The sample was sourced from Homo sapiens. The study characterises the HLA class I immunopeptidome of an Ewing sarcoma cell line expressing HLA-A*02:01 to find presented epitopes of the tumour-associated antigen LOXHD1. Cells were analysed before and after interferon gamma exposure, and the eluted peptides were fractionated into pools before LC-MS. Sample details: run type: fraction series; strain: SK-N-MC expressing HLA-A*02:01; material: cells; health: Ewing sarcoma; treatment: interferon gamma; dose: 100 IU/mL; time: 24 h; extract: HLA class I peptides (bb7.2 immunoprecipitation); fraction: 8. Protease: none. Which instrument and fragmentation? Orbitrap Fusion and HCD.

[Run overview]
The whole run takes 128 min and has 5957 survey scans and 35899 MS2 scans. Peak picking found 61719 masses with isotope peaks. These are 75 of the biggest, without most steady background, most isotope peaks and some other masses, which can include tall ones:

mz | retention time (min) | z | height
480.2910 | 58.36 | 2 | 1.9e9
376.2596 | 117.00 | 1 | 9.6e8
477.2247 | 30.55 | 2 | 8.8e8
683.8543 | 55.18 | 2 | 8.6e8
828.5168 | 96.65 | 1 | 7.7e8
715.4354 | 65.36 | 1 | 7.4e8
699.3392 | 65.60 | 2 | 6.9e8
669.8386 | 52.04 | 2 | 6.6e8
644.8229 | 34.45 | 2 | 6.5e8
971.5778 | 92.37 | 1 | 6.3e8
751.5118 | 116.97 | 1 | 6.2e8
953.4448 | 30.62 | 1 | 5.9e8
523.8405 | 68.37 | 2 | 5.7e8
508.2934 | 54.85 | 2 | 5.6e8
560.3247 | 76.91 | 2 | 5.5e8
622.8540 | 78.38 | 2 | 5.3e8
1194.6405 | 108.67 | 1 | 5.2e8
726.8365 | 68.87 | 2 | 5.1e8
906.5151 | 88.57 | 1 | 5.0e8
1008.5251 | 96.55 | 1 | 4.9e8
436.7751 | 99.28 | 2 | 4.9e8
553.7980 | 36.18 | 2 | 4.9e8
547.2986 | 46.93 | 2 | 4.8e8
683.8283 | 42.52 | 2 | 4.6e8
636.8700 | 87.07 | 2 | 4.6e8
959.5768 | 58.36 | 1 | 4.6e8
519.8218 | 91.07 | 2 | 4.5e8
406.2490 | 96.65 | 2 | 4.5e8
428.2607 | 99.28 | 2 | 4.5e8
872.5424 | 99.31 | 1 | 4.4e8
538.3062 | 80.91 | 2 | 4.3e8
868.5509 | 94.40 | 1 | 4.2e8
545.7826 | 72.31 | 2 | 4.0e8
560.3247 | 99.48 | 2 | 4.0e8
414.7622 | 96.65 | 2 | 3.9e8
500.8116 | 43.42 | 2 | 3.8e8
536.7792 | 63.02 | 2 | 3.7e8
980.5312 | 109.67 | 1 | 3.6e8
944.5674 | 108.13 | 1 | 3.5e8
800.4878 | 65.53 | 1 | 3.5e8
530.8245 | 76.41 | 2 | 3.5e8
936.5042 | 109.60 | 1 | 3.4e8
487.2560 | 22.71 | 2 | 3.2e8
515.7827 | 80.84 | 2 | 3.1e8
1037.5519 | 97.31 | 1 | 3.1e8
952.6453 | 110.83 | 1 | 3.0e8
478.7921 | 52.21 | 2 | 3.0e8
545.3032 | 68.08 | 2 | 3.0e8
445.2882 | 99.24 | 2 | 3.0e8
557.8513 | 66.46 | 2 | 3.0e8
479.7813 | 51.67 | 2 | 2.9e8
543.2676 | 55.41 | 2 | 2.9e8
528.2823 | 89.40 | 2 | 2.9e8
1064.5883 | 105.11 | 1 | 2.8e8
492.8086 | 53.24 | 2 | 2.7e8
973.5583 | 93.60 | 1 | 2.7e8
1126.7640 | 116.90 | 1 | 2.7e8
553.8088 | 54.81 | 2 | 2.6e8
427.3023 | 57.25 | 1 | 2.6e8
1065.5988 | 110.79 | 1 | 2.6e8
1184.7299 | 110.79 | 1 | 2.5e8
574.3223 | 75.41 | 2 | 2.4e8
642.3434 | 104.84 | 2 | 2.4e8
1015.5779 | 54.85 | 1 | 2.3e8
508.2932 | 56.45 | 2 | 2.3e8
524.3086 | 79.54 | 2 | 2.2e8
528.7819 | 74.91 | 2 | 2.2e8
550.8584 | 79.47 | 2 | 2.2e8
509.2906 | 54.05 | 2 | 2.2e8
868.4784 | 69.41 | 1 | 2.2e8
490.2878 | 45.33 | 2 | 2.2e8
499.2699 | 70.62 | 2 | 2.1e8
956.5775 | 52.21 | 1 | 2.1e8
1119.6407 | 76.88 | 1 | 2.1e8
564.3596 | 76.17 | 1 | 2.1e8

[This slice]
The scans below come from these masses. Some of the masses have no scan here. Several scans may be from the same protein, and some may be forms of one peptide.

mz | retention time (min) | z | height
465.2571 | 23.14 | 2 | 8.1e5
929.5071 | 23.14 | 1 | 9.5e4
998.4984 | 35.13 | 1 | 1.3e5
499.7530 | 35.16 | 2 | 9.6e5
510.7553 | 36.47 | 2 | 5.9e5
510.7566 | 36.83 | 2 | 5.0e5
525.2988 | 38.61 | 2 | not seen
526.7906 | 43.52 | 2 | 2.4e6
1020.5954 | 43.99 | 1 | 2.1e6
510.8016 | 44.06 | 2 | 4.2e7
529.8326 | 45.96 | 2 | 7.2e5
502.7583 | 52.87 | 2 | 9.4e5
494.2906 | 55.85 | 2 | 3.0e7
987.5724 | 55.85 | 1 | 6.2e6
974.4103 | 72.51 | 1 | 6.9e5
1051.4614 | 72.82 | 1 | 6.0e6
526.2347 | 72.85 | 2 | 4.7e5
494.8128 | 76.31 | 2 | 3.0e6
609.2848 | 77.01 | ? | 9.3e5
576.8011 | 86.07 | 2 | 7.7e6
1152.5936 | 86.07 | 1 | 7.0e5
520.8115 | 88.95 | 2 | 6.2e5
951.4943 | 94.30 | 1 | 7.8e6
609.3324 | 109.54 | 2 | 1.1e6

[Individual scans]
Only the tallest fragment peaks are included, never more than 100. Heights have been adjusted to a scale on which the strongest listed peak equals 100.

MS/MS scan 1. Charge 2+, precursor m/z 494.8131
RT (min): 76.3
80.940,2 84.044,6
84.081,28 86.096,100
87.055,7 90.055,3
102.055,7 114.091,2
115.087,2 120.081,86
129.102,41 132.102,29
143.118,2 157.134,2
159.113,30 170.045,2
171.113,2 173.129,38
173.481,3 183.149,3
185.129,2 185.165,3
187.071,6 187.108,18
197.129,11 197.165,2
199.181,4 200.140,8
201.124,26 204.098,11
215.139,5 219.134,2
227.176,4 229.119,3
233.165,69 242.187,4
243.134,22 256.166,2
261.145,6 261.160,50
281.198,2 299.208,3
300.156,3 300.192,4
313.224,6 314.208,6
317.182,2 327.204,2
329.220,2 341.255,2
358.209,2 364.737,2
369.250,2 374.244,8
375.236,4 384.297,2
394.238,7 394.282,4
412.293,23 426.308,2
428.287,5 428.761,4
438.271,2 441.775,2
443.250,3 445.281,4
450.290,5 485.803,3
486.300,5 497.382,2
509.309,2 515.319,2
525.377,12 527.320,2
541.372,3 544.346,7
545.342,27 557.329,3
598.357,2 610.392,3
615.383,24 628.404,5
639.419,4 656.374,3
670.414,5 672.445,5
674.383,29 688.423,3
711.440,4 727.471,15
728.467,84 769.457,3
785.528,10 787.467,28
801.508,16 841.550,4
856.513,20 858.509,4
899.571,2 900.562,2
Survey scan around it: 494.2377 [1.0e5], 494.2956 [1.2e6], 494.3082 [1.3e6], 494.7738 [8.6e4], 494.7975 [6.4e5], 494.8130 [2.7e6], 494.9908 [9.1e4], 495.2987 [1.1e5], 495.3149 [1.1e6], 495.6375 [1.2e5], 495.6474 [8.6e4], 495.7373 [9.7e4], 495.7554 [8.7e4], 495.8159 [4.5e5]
Marked peaks:
y1: 90.055
y2: 204.098
y3: 317.182
y5: 544.346
y6: 615.383
y7: 728.467
y7++: 364.737
y8: 841.550
b2: 261.160
b3: 374.244
b4: 445.281
b6: 672.445
b7: 785.528
b8: 899.571
b8++: 450.290
y2-NH3: 187.071
y3-NH3: 300.156
y5-NH3: 527.320
y6-NH3: 598.357
y7-NH3: 711.440
b8-NH3++: 441.775
a2: 233.165
precursor-H2O++: 485.803
precursor-NH3++: 486.300
LA-CO internal: 157.134
LA internal: 185.129
LL-CO internal: 199.181
AK internal: 200.140
LL internal: 227.176
AKV internal: 299.208
LAK internal: 313.224
VIN internal: 327.204
KVI internal: 341.255
LAKV internal: 412.293
LLAK internal: 426.308
Imm-K-NH3: 84.081
Imm-L/I: 86.096
Imm-N: 87.055
Imm-F: 120.081
Interpretation: FLLAKVINA (high, 99%)
Source protein: Signal-induced proliferation-associated 1-like protein 1 (SIPA1L1, O43166) (or a close relative)

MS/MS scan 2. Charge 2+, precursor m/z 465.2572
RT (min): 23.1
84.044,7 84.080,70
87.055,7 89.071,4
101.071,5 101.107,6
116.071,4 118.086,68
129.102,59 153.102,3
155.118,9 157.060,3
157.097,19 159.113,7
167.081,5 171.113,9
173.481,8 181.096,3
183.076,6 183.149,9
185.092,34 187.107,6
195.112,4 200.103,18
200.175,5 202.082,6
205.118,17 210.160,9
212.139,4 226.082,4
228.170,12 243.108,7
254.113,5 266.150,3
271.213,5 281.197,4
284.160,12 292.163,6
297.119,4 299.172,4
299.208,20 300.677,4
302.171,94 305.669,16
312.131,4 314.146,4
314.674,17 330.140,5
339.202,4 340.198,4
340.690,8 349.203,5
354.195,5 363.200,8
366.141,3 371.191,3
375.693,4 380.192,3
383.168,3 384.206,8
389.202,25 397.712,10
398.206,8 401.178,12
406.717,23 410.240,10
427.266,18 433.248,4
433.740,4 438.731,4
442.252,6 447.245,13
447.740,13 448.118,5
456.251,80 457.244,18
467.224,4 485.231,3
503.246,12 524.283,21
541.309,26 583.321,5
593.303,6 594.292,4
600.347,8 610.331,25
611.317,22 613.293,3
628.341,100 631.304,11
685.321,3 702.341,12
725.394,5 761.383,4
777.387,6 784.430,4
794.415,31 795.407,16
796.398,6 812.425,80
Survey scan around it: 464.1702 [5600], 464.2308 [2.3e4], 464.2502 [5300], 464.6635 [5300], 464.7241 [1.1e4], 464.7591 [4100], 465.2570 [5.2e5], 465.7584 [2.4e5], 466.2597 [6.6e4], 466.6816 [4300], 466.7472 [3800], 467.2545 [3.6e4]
Marked peaks:
y1: 118.086
y2: 205.118
y3: 302.171
y4: 389.202
y5: 503.246
y6: 631.304
y7: 702.341
b2: 228.170
b3: 299.208
b4: 427.266
b5: 541.309
b6: 628.341
b6++: 314.674
b7: 725.394
b7++: 363.200
b8: 812.425
b8++: 406.717
y2-H2O: 187.107
y3-H2O: 284.160
y4-H2O: 371.191
y5-H2O: 485.231
y6-H2O: 613.293
y7-NH3: 685.321
b2-H2O: 210.160
b3-H2O: 281.197
b4-NH3: 410.240
b5-NH3: 524.283
b6-H2O: 610.331
b6-NH3: 611.317
b6-H2O++: 305.669
b7-H2O++: 354.195
b8-H2O: 794.415
b8-H2O++: 397.712
b8-NH3++: 398.206
a1: 101.107
a2: 200.175
a3: 271.213
a6: 600.347
a8: 784.430
precursor-H2O++: 456.251
SP-CO internal: 157.097
SP-H2O internal: 167.081
VA internal: 171.113
SP internal: 185.092
AQ internal: 200.103
NS internal: 202.082
QN internal: 243.108
VAQ internal: 299.172
QNS-H2O internal: 312.131
AQN internal: 314.146
QNS internal: 330.140
AQNS internal: 401.178
Imm-Q-NH3: 84.044
Imm-K-NH3: 84.080
Imm-N: 87.055
Imm-Q: 101.071
Interpretation: KVAQNSPSV (high, 99%)
Source protein: PHD finger protein 3 (PHF3, Q92576)

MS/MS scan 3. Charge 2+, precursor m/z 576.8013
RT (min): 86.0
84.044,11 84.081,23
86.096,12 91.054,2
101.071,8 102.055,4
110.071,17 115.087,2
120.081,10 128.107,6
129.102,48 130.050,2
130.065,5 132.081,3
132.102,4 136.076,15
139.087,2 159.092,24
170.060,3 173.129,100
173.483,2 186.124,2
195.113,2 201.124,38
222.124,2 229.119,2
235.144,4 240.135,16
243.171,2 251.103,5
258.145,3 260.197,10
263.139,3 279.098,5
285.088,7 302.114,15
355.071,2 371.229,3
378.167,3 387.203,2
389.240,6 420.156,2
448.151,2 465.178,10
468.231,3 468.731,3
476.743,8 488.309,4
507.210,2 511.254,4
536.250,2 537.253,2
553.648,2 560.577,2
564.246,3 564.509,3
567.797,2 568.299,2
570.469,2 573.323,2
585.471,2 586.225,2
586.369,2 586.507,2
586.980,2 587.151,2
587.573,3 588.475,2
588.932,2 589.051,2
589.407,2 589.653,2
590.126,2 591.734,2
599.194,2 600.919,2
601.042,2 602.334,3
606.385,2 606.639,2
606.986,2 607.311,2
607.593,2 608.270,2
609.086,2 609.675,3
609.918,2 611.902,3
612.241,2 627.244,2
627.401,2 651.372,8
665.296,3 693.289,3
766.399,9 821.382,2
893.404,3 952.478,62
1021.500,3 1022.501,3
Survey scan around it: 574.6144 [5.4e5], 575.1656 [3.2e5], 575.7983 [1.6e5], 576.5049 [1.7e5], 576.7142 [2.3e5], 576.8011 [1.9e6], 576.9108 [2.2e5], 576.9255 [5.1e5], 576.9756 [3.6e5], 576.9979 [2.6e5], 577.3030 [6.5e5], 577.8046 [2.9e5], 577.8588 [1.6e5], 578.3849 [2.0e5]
Marked peaks:
y1: 132.102
y2: 260.197
y3: 389.240
y4: 488.309
y5: 651.372
y6: 766.399
y7: 952.478
y7++: 476.743
b2: 201.124
b3: 387.203
b5: 665.296
b7: 893.404
b8: 1021.500
b8++: 511.254
y2-NH3: 243.171
y3-H2O: 371.229
y7-NH3++: 468.231
a2: 173.129
precursor-H2O++: 567.797
VE internal: 229.119
YV-CO internal: 235.144
EK-H2O internal: 240.135
DY-CO internal: 251.103
EK internal: 258.145
YV internal: 263.139
DY internal: 279.098
WD internal: 302.114
DYV internal: 378.167
WDY internal: 465.178
DYVE internal: 507.210
VWDY internal: 564.246
Imm-E-H2O: 84.044
Imm-K-NH3: 84.081
Imm-L/I: 86.096
Imm-E: 102.055
Imm-Y: 136.076
Imm-W: 159.092
y7-NH3++ isotope: 468.731
b8 isotope: 1022.501
Interpretation: TVWDYVEKI (high, 99%)
Source protein: PHD finger protein 3 (PHF3, Q92576)

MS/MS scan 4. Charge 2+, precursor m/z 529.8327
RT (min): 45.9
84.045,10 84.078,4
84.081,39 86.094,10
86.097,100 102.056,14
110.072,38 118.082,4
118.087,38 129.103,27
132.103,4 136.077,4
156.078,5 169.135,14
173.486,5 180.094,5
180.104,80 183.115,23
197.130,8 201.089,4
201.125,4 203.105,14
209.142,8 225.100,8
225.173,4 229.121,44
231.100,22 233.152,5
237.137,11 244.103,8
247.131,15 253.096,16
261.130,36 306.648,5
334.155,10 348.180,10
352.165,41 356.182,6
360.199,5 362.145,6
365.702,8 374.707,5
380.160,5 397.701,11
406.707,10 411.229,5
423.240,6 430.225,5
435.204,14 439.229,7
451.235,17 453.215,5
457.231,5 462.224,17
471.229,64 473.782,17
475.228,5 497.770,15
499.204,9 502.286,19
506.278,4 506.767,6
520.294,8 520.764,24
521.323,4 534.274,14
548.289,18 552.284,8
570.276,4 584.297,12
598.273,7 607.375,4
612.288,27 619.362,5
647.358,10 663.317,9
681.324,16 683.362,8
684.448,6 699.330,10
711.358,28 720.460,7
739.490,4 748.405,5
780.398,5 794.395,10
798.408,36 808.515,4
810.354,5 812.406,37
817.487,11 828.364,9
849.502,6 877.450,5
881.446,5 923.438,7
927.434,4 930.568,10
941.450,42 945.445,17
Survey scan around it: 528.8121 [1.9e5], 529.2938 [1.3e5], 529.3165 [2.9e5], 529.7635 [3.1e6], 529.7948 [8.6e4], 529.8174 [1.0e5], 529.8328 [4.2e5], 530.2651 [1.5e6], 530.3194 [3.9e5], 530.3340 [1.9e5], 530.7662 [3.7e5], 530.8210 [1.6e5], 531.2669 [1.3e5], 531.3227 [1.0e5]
Marked peaks:
y1: 132.103
y2: 233.152
y7: 817.487
y8: 930.568
b6: 739.490
b7-H2O: 808.515
precursor-NH3++: 521.323
Imm-E-H2O: 84.045
Imm-K-NH3: 84.081
Imm-L/I: 86.097
Imm-E: 102.056
Interpretation: KLIREVSTL (fairly high, 90%)
Source protein: Zinc transporter 6 (SLC30A6, Q6NXT4)
Likely also present: LM[+15.9949]VDHVTEV/2 at m/z 529.76, with y1 118.087, y2 247.131, b2 261.130, y3 348.180, b3 360.199, b4 475.228, b5 612.288, b6 711.358, y7 798.408, b7 812.406, b8 941.450, y8 945.445

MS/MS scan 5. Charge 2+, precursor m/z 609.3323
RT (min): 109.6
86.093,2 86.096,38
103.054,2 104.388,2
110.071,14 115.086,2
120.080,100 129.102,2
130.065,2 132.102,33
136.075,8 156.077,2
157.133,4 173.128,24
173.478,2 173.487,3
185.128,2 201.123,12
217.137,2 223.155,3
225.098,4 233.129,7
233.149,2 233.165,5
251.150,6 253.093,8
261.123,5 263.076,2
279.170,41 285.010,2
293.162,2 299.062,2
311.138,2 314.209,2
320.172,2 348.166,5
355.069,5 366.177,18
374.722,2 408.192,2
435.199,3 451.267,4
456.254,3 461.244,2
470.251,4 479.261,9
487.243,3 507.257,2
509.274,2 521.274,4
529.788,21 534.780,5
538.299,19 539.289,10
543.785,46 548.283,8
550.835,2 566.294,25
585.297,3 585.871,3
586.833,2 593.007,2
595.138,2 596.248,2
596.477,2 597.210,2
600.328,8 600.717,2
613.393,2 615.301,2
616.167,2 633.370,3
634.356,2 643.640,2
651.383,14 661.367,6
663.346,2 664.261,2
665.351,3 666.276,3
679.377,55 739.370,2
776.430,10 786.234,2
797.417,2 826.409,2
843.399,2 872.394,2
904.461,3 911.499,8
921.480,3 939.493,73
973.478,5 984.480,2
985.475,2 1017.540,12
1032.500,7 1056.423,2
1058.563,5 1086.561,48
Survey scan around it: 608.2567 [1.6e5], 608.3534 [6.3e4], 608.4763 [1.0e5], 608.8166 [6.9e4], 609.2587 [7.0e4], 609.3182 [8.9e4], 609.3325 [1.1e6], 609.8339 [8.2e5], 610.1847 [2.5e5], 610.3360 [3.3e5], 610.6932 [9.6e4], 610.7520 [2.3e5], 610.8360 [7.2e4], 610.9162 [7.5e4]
Marked peaks:
y1: 132.102
y2: 279.170
y4: 539.289
y7: 904.461
y8: 1017.540
y8++: 509.274
b2: 201.123
b3: 314.209
b5: 566.294
b6: 679.377
b7: 776.430
b8: 939.493
b8++: 470.251
b9: 1086.561
b9++: 543.785
y4-H2O: 521.274
b5-H2O: 548.283
b6-H2O: 661.367
b8-H2O: 921.480
b8-H2O++: 461.244
b9-H2O++: 534.780
a2: 173.128
a5: 538.299
a6: 651.383
a8: 911.499
a9: 1058.563
precursor-H2O++: 600.328
HL-CO internal: 223.155
DH-CO internal: 225.098
PY-CO internal: 233.129
HL internal: 251.150
DH internal: 253.093
PY internal: 261.123
YF internal: 311.138
LDH internal: 366.177
PYF internal: 408.192
LLDH internal: 479.261
Imm-L/I: 86.096
Imm-H: 110.071
Imm-F: 120.080
Imm-Y: 136.075
Interpretation: SLLDHLPYFI (fairly high, 95%)
Source protein: Very-long-chain (3R)-3-hydroxyacyl-CoA dehydratase 1 (HACD1, B0YJ81)

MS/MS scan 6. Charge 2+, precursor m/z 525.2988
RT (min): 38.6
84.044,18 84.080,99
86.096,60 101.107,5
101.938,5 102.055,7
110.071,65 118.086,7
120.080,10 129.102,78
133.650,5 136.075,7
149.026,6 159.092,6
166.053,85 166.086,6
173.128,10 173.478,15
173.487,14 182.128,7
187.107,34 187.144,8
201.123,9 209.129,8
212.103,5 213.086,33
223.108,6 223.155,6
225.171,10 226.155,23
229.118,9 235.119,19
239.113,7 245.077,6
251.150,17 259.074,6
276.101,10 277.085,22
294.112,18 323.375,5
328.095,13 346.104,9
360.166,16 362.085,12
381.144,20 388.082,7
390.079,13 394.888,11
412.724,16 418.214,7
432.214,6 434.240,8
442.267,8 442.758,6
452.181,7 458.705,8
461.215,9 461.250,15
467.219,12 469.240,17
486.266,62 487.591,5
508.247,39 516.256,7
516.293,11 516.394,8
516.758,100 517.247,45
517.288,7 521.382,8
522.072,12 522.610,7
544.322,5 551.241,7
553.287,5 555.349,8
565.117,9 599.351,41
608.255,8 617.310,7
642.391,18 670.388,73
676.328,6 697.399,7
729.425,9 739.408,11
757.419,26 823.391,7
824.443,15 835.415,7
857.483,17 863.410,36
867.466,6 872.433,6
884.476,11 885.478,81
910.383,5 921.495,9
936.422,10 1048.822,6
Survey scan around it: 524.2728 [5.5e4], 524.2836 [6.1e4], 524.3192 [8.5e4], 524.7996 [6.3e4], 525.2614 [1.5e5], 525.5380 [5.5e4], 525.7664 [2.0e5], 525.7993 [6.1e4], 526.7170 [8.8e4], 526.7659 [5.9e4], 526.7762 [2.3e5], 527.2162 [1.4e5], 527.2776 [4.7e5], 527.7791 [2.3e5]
Marked peaks:
y1: 166.086
y2: 223.108
y3: 360.166
y4: 461.215
y7: 824.443
y7++: 412.724
y8: 921.495
y8++: 461.250
b2: 226.155
b8++: 442.758
b2-NH3: 209.129
b8-NH3++: 434.240
a1: 101.107
precursor-H2O++: 516.293
Imm-K-NH3: 84.080
Imm-L/I: 86.096
Imm-H: 110.071
Imm-F: 120.080
Interpretation: KPHLITHGF (high, 99%)
Source protein: U3 small nucleolar ribonucleoprotein protein IMP4 (IMP4, Q96G21)

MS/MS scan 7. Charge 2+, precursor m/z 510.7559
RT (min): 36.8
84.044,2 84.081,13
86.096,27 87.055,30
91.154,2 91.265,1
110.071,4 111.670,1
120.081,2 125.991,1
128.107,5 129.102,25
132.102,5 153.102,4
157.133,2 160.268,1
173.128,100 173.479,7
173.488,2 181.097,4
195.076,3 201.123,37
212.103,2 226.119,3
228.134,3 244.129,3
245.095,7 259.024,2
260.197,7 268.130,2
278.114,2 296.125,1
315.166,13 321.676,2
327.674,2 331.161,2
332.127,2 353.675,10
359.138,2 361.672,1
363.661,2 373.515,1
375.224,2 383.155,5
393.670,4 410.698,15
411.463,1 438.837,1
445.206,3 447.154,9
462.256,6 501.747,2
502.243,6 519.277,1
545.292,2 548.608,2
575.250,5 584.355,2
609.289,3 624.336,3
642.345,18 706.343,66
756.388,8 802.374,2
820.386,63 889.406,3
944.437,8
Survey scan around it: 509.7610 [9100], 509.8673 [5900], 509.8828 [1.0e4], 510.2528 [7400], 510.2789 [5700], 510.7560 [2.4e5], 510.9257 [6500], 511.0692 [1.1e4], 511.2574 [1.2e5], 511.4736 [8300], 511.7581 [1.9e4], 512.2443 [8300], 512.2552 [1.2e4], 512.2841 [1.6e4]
Marked peaks:
y1: 132.102
y2: 260.197
y3: 375.224
y4: 462.256
y5: 609.289
y6: 706.343
y6++: 353.675
y7: 820.386
y7++: 410.698
b2: 201.123
b3: 315.166
b8: 889.406
b8++: 445.206
y5-CH4SO: 545.292
y6-CH4SO: 642.345
y6-CH4SO++: 321.676
y7-CH4SO: 756.388
y7-H2O: 802.374
a2: 173.128
precursor-H2O++: 501.747
precursor-NH3++: 502.243
NP internal: 212.103
LN internal: 228.134
DK internal: 244.129
PM[+15.9949] internal: 245.095
SDK internal: 331.161
PM[+15.9949]S internal: 332.127
NPM[+15.9949] internal: 359.138
PM[+15.9949]SD internal: 447.154
PM[+15.9949]SDK internal: 575.250
Imm-K-NH3: 84.081
Imm-L/I: 86.096
Imm-N: 87.055
Interpretation: SLNPM[+15.9949]SDKL (high, 99%)
Source protein: DIS3-like exonuclease 2 (DIS3L2, Q8IYB7)

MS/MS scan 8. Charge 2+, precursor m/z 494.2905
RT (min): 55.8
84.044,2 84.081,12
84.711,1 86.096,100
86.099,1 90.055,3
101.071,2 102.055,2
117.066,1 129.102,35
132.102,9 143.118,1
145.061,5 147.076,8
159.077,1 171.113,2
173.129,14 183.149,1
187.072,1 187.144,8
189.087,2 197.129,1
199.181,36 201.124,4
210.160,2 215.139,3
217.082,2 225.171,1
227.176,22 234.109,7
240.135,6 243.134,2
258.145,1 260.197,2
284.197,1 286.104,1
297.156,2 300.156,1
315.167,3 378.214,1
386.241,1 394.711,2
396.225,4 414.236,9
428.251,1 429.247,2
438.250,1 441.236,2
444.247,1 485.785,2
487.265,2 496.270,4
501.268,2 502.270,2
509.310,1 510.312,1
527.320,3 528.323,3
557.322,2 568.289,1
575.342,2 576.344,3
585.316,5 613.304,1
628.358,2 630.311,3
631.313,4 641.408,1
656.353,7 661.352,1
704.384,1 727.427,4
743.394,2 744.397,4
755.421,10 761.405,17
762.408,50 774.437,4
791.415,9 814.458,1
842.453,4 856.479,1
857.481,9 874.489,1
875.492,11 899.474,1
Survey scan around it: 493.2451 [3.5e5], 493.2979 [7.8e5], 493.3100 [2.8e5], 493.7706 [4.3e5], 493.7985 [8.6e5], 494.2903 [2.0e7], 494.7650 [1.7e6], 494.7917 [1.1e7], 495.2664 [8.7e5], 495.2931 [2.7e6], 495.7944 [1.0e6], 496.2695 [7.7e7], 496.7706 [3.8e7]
Marked peaks:
y1: 132.102
y5: 575.342
y6: 704.384
y7: 761.405
y8: 874.489
b2: 227.176
b3: 284.197
b8: 856.479
y2-H2O: 243.134
y7-H2O: 743.394
a2: 199.181
GEK-H2O internal: 297.156
LGE internal: 300.156
GEK internal: 315.167
GEKV internal: 414.236
LGEK internal: 428.251
EKVS internal: 444.247
Imm-E-H2O: 84.044
Imm-K-NH3: 84.081
Imm-L/I: 86.096
Imm-E: 102.055
Interpretation: ILGEKVSEI (high, 99%)
Source protein: Bromodomain adjacent to zinc finger domain protein 2A (BAZ2A, Q9UIF9)
Likely also present: RLWEAVSGA/2 at m/z 494.77, with y1 90.055, y2 147.076, y3 234.109, b4 585.316, b5 656.353, b6 755.421, b7 842.453, b8 899.474

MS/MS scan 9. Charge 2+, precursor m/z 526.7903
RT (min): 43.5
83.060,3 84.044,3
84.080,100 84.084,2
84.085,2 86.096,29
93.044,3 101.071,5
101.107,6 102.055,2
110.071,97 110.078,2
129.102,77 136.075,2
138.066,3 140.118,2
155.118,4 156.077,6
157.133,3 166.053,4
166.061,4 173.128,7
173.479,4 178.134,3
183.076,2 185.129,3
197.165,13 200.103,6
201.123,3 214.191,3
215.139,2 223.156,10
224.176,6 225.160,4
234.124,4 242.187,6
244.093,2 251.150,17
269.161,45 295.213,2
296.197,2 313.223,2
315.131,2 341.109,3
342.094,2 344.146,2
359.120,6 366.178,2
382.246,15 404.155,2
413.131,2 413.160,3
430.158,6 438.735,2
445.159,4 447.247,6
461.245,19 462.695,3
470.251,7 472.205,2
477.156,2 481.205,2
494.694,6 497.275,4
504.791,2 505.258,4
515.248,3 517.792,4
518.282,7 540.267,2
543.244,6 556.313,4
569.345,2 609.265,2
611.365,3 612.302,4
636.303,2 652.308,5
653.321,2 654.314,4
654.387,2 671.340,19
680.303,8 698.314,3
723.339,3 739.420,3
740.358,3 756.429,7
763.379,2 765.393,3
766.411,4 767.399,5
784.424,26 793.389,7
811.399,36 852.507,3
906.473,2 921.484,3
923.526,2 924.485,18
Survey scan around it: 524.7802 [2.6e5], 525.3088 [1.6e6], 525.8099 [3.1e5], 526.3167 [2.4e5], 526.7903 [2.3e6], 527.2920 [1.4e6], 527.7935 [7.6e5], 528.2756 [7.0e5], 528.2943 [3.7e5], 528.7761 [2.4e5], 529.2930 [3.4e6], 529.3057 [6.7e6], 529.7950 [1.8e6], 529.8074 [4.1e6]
Marked peaks:
y2: 269.161
y3: 382.246
y4: 497.275
y5: 612.302
y6: 740.358
y7: 811.399
y8: 924.485
b2: 242.187
b3: 313.223
b5: 556.313
b6: 671.340
b7: 784.424
b8: 921.484
b8++: 461.245
y2-H2O: 251.150
y6-NH3: 723.339
y7-H2O: 793.389
y8-H2O: 906.473
b2-H2O: 224.176
b2-NH3: 225.160
b3-H2O: 295.213
b3-NH3: 296.197
b6-NH3: 654.314
b7-H2O: 766.411
b7-NH3: 767.399
a1: 101.107
a2: 214.191
a7: 756.429
precursor-H2O++: 517.792
precursor-NH3++: 518.282
LA-CO internal: 157.133
LA internal: 185.129
AQ internal: 200.103
QD internal: 244.093
AQD internal: 315.131
DDL internal: 344.146
QDD internal: 359.120
DLH internal: 366.178
AQDD internal: 430.158
QDDL internal: 472.205
DDLH internal: 481.205
Imm-Q-NH3: 84.044
Imm-K-NH3: 84.080
Imm-L/I: 86.096
Imm-Q: 101.071
Imm-H: 110.071
Interpretation: KLAQDDLHI (high, 99%)
Source protein: Large ribosomal subunit protein uL4m (MRPL4, Q9BYD3)

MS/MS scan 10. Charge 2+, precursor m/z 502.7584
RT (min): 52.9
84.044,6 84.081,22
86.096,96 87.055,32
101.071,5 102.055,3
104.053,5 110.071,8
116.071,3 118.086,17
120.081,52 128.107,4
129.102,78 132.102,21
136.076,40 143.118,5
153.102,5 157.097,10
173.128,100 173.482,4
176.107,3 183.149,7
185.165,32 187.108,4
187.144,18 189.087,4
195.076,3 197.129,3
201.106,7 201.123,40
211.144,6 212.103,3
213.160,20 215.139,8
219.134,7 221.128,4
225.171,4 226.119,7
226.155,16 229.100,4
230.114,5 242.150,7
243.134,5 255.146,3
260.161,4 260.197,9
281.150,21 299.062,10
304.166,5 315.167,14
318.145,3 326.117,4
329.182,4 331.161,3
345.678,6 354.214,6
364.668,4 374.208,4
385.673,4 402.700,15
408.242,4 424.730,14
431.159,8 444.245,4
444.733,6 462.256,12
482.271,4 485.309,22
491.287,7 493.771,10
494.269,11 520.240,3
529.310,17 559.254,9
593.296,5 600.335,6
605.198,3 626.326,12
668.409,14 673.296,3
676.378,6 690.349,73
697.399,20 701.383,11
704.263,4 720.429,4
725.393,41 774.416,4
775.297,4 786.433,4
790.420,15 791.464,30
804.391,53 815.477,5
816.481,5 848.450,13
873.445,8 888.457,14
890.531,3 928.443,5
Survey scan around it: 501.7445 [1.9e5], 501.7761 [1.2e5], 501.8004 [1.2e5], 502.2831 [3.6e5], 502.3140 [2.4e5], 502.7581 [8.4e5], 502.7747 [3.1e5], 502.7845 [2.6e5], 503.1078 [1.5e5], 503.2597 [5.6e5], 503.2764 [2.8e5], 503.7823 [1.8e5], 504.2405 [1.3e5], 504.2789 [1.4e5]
Relative to scan 7, this peptide measures about 16.00 Da lighter. Shared peaks include that scan's b2, b3, y1, y2 and y4. Moved by the same mass, divided by the ion's charge: scan 7's y5 to 593.296, y6 to 690.349, y6++ to 345.678, y7 to 804.391, y7++ to 402.700.
Marked peaks:
y1: 132.102
y2: 260.197
y4: 462.256
y5: 593.296
y6: 690.349
y6++: 345.678
y7: 804.391
y7++: 402.700
b2: 201.123
b3: 315.167
y4-H2O: 444.245
a2: 173.128
SDK internal: 331.161
PMSD internal: 431.159
PMSDK internal: 559.254
Imm-K-NH3: 84.081
Imm-L/I: 86.096
Imm-N: 87.055
Imm-M: 104.053
Interpretation: SLNPMSDKL (high, 99%)
Source protein: DIS3-like exonuclease 2 (DIS3L2, Q8IYB7)
Likely also present: GVFTDPKQI/2 at m/z 502.78, with b2 157.097, y2 260.161, b3 304.166, y4 485.309, b5 520.240, y5 600.335, y6 701.383, y7 848.450, b8 873.445

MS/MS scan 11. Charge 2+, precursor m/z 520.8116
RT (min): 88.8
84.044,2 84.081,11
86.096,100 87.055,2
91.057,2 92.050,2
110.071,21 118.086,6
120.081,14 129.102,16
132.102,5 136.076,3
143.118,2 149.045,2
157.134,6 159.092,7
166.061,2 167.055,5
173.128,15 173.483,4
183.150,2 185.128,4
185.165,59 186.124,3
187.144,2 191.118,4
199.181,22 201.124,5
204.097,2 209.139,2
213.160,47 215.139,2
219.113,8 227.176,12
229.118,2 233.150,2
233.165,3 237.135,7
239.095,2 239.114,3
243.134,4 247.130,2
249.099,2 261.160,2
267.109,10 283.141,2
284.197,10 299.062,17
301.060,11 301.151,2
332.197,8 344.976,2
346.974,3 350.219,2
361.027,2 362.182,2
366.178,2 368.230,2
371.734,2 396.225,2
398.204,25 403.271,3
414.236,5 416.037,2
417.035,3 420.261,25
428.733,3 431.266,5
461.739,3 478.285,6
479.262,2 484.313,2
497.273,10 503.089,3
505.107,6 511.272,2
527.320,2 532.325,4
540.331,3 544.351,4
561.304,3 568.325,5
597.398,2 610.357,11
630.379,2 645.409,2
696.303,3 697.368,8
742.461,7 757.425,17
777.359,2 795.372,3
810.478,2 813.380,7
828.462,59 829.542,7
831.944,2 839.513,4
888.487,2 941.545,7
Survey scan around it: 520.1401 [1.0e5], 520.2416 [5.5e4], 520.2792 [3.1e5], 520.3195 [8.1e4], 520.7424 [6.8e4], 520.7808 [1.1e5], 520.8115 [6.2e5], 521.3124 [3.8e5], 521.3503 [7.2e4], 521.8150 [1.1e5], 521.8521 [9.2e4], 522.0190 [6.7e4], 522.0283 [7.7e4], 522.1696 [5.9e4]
Marked peaks:
y1: 132.102
y3: 398.204
y4: 497.273
y5: 610.357
y6: 757.425
y7: 828.462
y8: 941.545
b2: 213.160
b3: 284.197
b4: 431.266
b5: 544.351
y2-H2O: 243.134
y4-H2O: 479.262
a2: 185.165
a4: 403.271
LA-CO internal: 157.134
LA internal: 185.128
AF-CO internal: 191.118
VH-CO internal: 209.139
AF internal: 219.113
FL-CO internal: 233.165
VH internal: 237.135
HE-CO internal: 239.114
HE-H2O internal: 249.099
FL internal: 261.160
HE internal: 267.109
LAF internal: 332.197
LVH internal: 350.219
VHE internal: 366.178
Imm-E-H2O: 84.044
Imm-L/I: 86.096
Imm-H: 110.071
Imm-F: 120.081
Interpretation: VLAFLVHEL (high, 99%)
Source protein: Bromodomain adjacent to zinc finger domain protein 2A (BAZ2A, Q9UIF9)

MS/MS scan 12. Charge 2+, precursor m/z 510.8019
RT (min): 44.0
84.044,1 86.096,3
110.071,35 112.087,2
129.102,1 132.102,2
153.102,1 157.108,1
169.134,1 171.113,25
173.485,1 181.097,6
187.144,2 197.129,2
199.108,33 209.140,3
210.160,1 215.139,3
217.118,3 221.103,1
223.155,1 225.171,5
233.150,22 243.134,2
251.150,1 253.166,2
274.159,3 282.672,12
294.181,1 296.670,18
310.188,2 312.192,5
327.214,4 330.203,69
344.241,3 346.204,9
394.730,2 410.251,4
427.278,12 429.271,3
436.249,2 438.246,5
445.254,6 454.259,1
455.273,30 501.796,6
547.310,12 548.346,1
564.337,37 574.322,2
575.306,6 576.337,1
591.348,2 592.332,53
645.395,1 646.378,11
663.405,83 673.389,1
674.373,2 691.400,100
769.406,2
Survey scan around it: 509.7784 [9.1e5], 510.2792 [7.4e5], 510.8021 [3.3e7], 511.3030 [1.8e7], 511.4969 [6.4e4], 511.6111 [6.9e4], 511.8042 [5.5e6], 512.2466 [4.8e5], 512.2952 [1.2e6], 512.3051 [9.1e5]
Marked peaks:
y1: 132.102
y2: 233.150
y3: 330.203
y4: 429.271
b3: 327.214
b4: 455.273
b5: 592.332
b5++: 296.670
b6: 691.400
b6++: 346.204
b7++: 394.730
b8++: 445.254
y2-H2O: 215.139
y3-H2O: 312.192
b2-NH3: 253.166
b3-NH3: 310.188
b4-NH3: 438.246
b5-H2O: 574.322
b5-NH3: 575.306
b6-H2O: 673.389
b6-NH3: 674.373
b8-H2O++: 436.249
a4: 427.278
a5: 564.337
a6: 663.405
precursor-H2O++: 501.796
VP-CO internal: 169.134
LG internal: 171.113
PT-H2O internal: 181.097
VP internal: 197.129
PT internal: 199.108
Imm-Q-NH3: 84.044
Imm-L/I: 86.096
Imm-H: 110.071
Imm-R-NH3: 112.087
Interpretation: RLGQHVPTL (high, 99%)
Source protein: Small COPII coat GTPase SAR1A (SAR1A, Q9NR31) (or a close relative)

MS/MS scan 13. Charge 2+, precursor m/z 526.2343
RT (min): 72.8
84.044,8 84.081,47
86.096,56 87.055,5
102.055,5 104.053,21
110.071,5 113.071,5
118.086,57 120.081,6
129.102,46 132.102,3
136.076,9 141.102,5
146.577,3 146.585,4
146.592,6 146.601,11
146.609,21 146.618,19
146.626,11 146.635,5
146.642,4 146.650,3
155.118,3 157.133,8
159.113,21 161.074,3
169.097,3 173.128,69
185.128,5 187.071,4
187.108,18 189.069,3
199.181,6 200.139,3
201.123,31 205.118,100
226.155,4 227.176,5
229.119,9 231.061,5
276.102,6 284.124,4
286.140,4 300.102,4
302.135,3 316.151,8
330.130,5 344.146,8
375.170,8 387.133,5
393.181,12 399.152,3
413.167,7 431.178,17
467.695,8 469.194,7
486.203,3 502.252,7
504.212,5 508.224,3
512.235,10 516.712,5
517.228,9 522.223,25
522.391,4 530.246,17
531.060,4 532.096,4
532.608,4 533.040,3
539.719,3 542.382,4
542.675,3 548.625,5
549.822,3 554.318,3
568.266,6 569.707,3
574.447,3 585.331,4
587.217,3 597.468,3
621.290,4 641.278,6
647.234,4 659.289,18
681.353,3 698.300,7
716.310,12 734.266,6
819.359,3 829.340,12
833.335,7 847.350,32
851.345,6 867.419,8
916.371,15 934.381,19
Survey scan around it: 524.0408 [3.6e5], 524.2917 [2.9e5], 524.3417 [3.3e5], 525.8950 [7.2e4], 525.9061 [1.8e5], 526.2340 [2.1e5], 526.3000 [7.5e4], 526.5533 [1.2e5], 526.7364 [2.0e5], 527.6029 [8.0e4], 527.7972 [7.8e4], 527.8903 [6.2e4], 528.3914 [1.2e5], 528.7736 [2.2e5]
Marked peaks:
y1: 118.086
y2: 205.118
y4: 393.181
y5: 522.223
y6: 621.290
y8: 851.345
b2: 201.123
b3: 316.151
b4: 431.178
b5: 530.246
b6: 659.289
b7: 716.310
b8: 847.350
b9: 934.381
y2-H2O: 187.108
y4-H2O: 375.170
y5-H2O: 504.212
y8-H2O: 833.335
b4-H2O: 413.167
b5-H2O: 512.235
b6-H2O: 641.278
b7-H2O: 698.300
b8-H2O: 829.340
b9-H2O: 916.371
a2: 173.128
a5: 502.252
a8: 819.359
precursor-H2O++: 517.228
GM-CO internal: 161.074
EG internal: 187.071
GM internal: 189.069
LD internal: 229.119
DD internal: 231.061
GMS internal: 276.102
VEG internal: 286.140
DDV internal: 330.130
LDD internal: 344.146
Imm-E-H2O: 84.044
Imm-L/I: 86.096
Imm-E: 102.055
Imm-M: 104.053
Interpretation: SLDDVEGMSV (high, 99%)
Source protein: E3 ubiquitin-protein ligase RNF34 (RNF34, Q969K3)

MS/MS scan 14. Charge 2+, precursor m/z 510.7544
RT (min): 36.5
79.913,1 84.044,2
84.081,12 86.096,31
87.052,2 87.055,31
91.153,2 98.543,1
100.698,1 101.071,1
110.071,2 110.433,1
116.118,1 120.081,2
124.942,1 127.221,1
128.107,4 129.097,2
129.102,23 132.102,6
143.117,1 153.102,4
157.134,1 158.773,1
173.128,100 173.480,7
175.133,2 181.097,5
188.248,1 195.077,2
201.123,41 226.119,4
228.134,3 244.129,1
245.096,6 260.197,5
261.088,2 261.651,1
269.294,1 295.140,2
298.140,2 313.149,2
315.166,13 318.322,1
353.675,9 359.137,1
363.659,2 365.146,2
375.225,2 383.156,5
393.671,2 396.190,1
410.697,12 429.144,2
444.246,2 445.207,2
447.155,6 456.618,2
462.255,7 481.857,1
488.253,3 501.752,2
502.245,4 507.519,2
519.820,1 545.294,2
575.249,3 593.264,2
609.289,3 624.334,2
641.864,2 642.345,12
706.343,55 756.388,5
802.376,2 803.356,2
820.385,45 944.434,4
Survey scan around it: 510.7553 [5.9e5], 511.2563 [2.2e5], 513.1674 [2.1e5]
The same precursor as scan 7 and at about the same time. The peaks in common include scan 7's y2, y3, y4, y5, y6, y6++, y7 and y7++.
Marked peaks:
y1: 132.102
y2: 260.197
y3: 375.225
y4: 462.255
y5: 609.289
y6: 706.343
y6++: 353.675
y7: 820.385
y7++: 410.697
b2: 201.123
b3: 315.166
b8++: 445.207
y4-H2O: 444.246
y5-CH4SO: 545.294
y6-CH4SO: 642.345
y7-CH4SO: 756.388
y7-H2O: 802.376
y7-NH3: 803.356
b3-NH3: 298.140
a2: 173.128
precursor-H2O++: 501.752
precursor-NH3++: 502.245
LN internal: 228.134
DK internal: 244.129
PM[+15.9949] internal: 245.096
NPM[+15.9949] internal: 359.137
PM[+15.9949]SD internal: 447.155
PM[+15.9949]SDK internal: 575.249
Imm-K-NH3: 84.081
Imm-L/I: 86.096
Imm-N: 87.055
Interpretation: SLNPM[+15.9949]SDKL (high, 99%)
Source protein: DIS3-like exonuclease 2 (DIS3L2, Q8IYB7)

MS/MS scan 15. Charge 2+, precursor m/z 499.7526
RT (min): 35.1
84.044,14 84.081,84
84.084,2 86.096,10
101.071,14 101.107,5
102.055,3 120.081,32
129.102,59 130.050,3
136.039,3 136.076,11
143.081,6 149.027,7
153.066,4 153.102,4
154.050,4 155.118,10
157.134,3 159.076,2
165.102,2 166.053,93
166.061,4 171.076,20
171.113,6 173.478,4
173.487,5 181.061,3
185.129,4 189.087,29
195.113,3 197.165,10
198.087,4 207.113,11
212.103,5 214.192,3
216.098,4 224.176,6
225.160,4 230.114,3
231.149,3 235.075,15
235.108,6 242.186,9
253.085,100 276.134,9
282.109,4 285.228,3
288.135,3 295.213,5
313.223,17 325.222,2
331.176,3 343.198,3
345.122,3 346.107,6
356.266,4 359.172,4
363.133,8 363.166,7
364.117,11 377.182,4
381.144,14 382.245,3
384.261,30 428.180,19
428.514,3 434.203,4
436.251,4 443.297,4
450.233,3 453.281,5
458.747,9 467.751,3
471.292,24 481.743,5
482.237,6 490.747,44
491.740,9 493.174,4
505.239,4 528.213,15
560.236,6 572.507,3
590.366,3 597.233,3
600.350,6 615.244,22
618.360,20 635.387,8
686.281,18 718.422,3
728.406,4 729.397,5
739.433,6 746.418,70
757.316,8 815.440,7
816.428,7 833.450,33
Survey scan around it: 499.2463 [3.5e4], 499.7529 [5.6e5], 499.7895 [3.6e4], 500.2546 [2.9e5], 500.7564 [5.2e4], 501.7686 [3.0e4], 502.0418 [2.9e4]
Marked peaks:
y1: 166.053
y2: 253.085
y3: 381.144
y4: 528.213
y5: 615.244
y6: 686.281
y7: 757.316
b2: 242.186
b3: 313.223
b4: 384.261
b5: 471.292
b6: 618.360
b7: 746.418
b8: 833.450
y1-CH4SO: 102.055
y2-CH4SO: 189.087
y2-H2O: 235.075
y3-H2O: 363.133
y3-NH3: 364.117
y5-H2O: 597.233
b2-H2O: 224.176
b2-NH3: 225.160
b3-H2O: 295.213
b5-H2O: 453.281
b6-H2O: 600.350
b7-H2O: 728.406
b7-NH3: 729.397
b8-H2O: 815.440
b8-NH3: 816.428
a1: 101.107
a2: 214.192
a3: 285.228
a4: 356.266
a5: 443.297
a6: 590.366
a7: 718.422
precursor-CH4SO++: 467.751
precursor-H2O++: 490.747
AA internal: 143.081
LA-CO internal: 157.134
AS internal: 159.076
LA internal: 185.129
QS-H2O internal: 198.087
SF-CO internal: 207.113
AAS-H2O internal: 212.103
QS internal: 216.098
AAS internal: 230.114
SF internal: 235.108
FQ internal: 276.134
LAAS internal: 343.198
SFQ internal: 363.166
AASF internal: 377.182
ASFQ internal: 434.203
Imm-Q-NH3: 84.044
Imm-K-NH3: 84.081
Imm-L/I: 86.096
Imm-Q: 101.071
Imm-F: 120.081
Interpretation: KLAASFQSM[+15.9949] (high, 99%)
Source protein: Ras-related GTP-binding protein A (RRAGA, Q7L523) (or a close relative)

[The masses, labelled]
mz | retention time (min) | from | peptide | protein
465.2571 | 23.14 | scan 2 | KVAQNSPSV | PHF3
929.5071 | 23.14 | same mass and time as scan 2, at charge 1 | KVAQNSPSV | PHF3
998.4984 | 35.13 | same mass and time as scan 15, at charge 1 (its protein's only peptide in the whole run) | KLAASFQSM[+15.9949] | RRAGA (or a close relative) (rests on one peptide)
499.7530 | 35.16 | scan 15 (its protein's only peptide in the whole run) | KLAASFQSM[+15.9949] | RRAGA (or a close relative) (rests on one peptide)
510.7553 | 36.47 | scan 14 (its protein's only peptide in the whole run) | SLNPM[+15.9949]SDKL | DIS3L2 (rests on one peptide)
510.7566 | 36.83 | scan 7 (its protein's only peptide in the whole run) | SLNPM[+15.9949]SDKL | DIS3L2 (rests on one peptide)
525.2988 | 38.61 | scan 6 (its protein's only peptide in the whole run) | KPHLITHGF | IMP4 (rests on one peptide)
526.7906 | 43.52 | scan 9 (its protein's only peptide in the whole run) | KLAQDDLHI | MRPL4 (rests on one peptide)
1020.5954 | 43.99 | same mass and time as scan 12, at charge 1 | RLGQHVPTL | SAR1A (or a close relative)
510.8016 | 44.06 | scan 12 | RLGQHVPTL | SAR1A (or a close relative)
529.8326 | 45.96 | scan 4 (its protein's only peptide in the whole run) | KLIREVSTL | SLC30A6 (rests on one peptide)
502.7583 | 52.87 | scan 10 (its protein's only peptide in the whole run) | SLNPMSDKL | DIS3L2 (rests on one peptide)
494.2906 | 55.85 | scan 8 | ILGEKVSEI | BAZ2A
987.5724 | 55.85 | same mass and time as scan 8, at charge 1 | ILGEKVSEI | BAZ2A
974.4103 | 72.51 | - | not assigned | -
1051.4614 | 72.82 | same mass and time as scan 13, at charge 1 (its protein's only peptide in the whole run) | SLDDVEGMSV | RNF34 (rests on one peptide)
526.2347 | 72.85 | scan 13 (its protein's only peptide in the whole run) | SLDDVEGMSV | RNF34 (rests on one peptide)
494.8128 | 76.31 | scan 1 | FLLAKVINA | SIPA1L1 (or a close relative)
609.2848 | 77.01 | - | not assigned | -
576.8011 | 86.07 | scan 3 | TVWDYVEKI | PHF3
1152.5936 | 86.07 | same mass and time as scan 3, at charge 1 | TVWDYVEKI | PHF3
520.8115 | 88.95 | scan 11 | VLAFLVHEL | BAZ2A
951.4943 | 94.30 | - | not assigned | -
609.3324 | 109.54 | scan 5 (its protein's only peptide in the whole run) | SLLDHLPYFI | HACD1 (rests on one peptide)

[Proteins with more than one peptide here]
- Scans 2 and 3: 2 peptides of PHD finger protein 3 (PHF3, Q92576). These scans cover residues 1253-1261 and 1717-1725 of its 2039 residues.
- Scans 8 and 11: 2 peptides of Bromodomain adjacent to zinc finger domain protein 2A (BAZ2A, Q9UIF9). These scans cover residues 922-930 and 974-982 of its 1905 residues.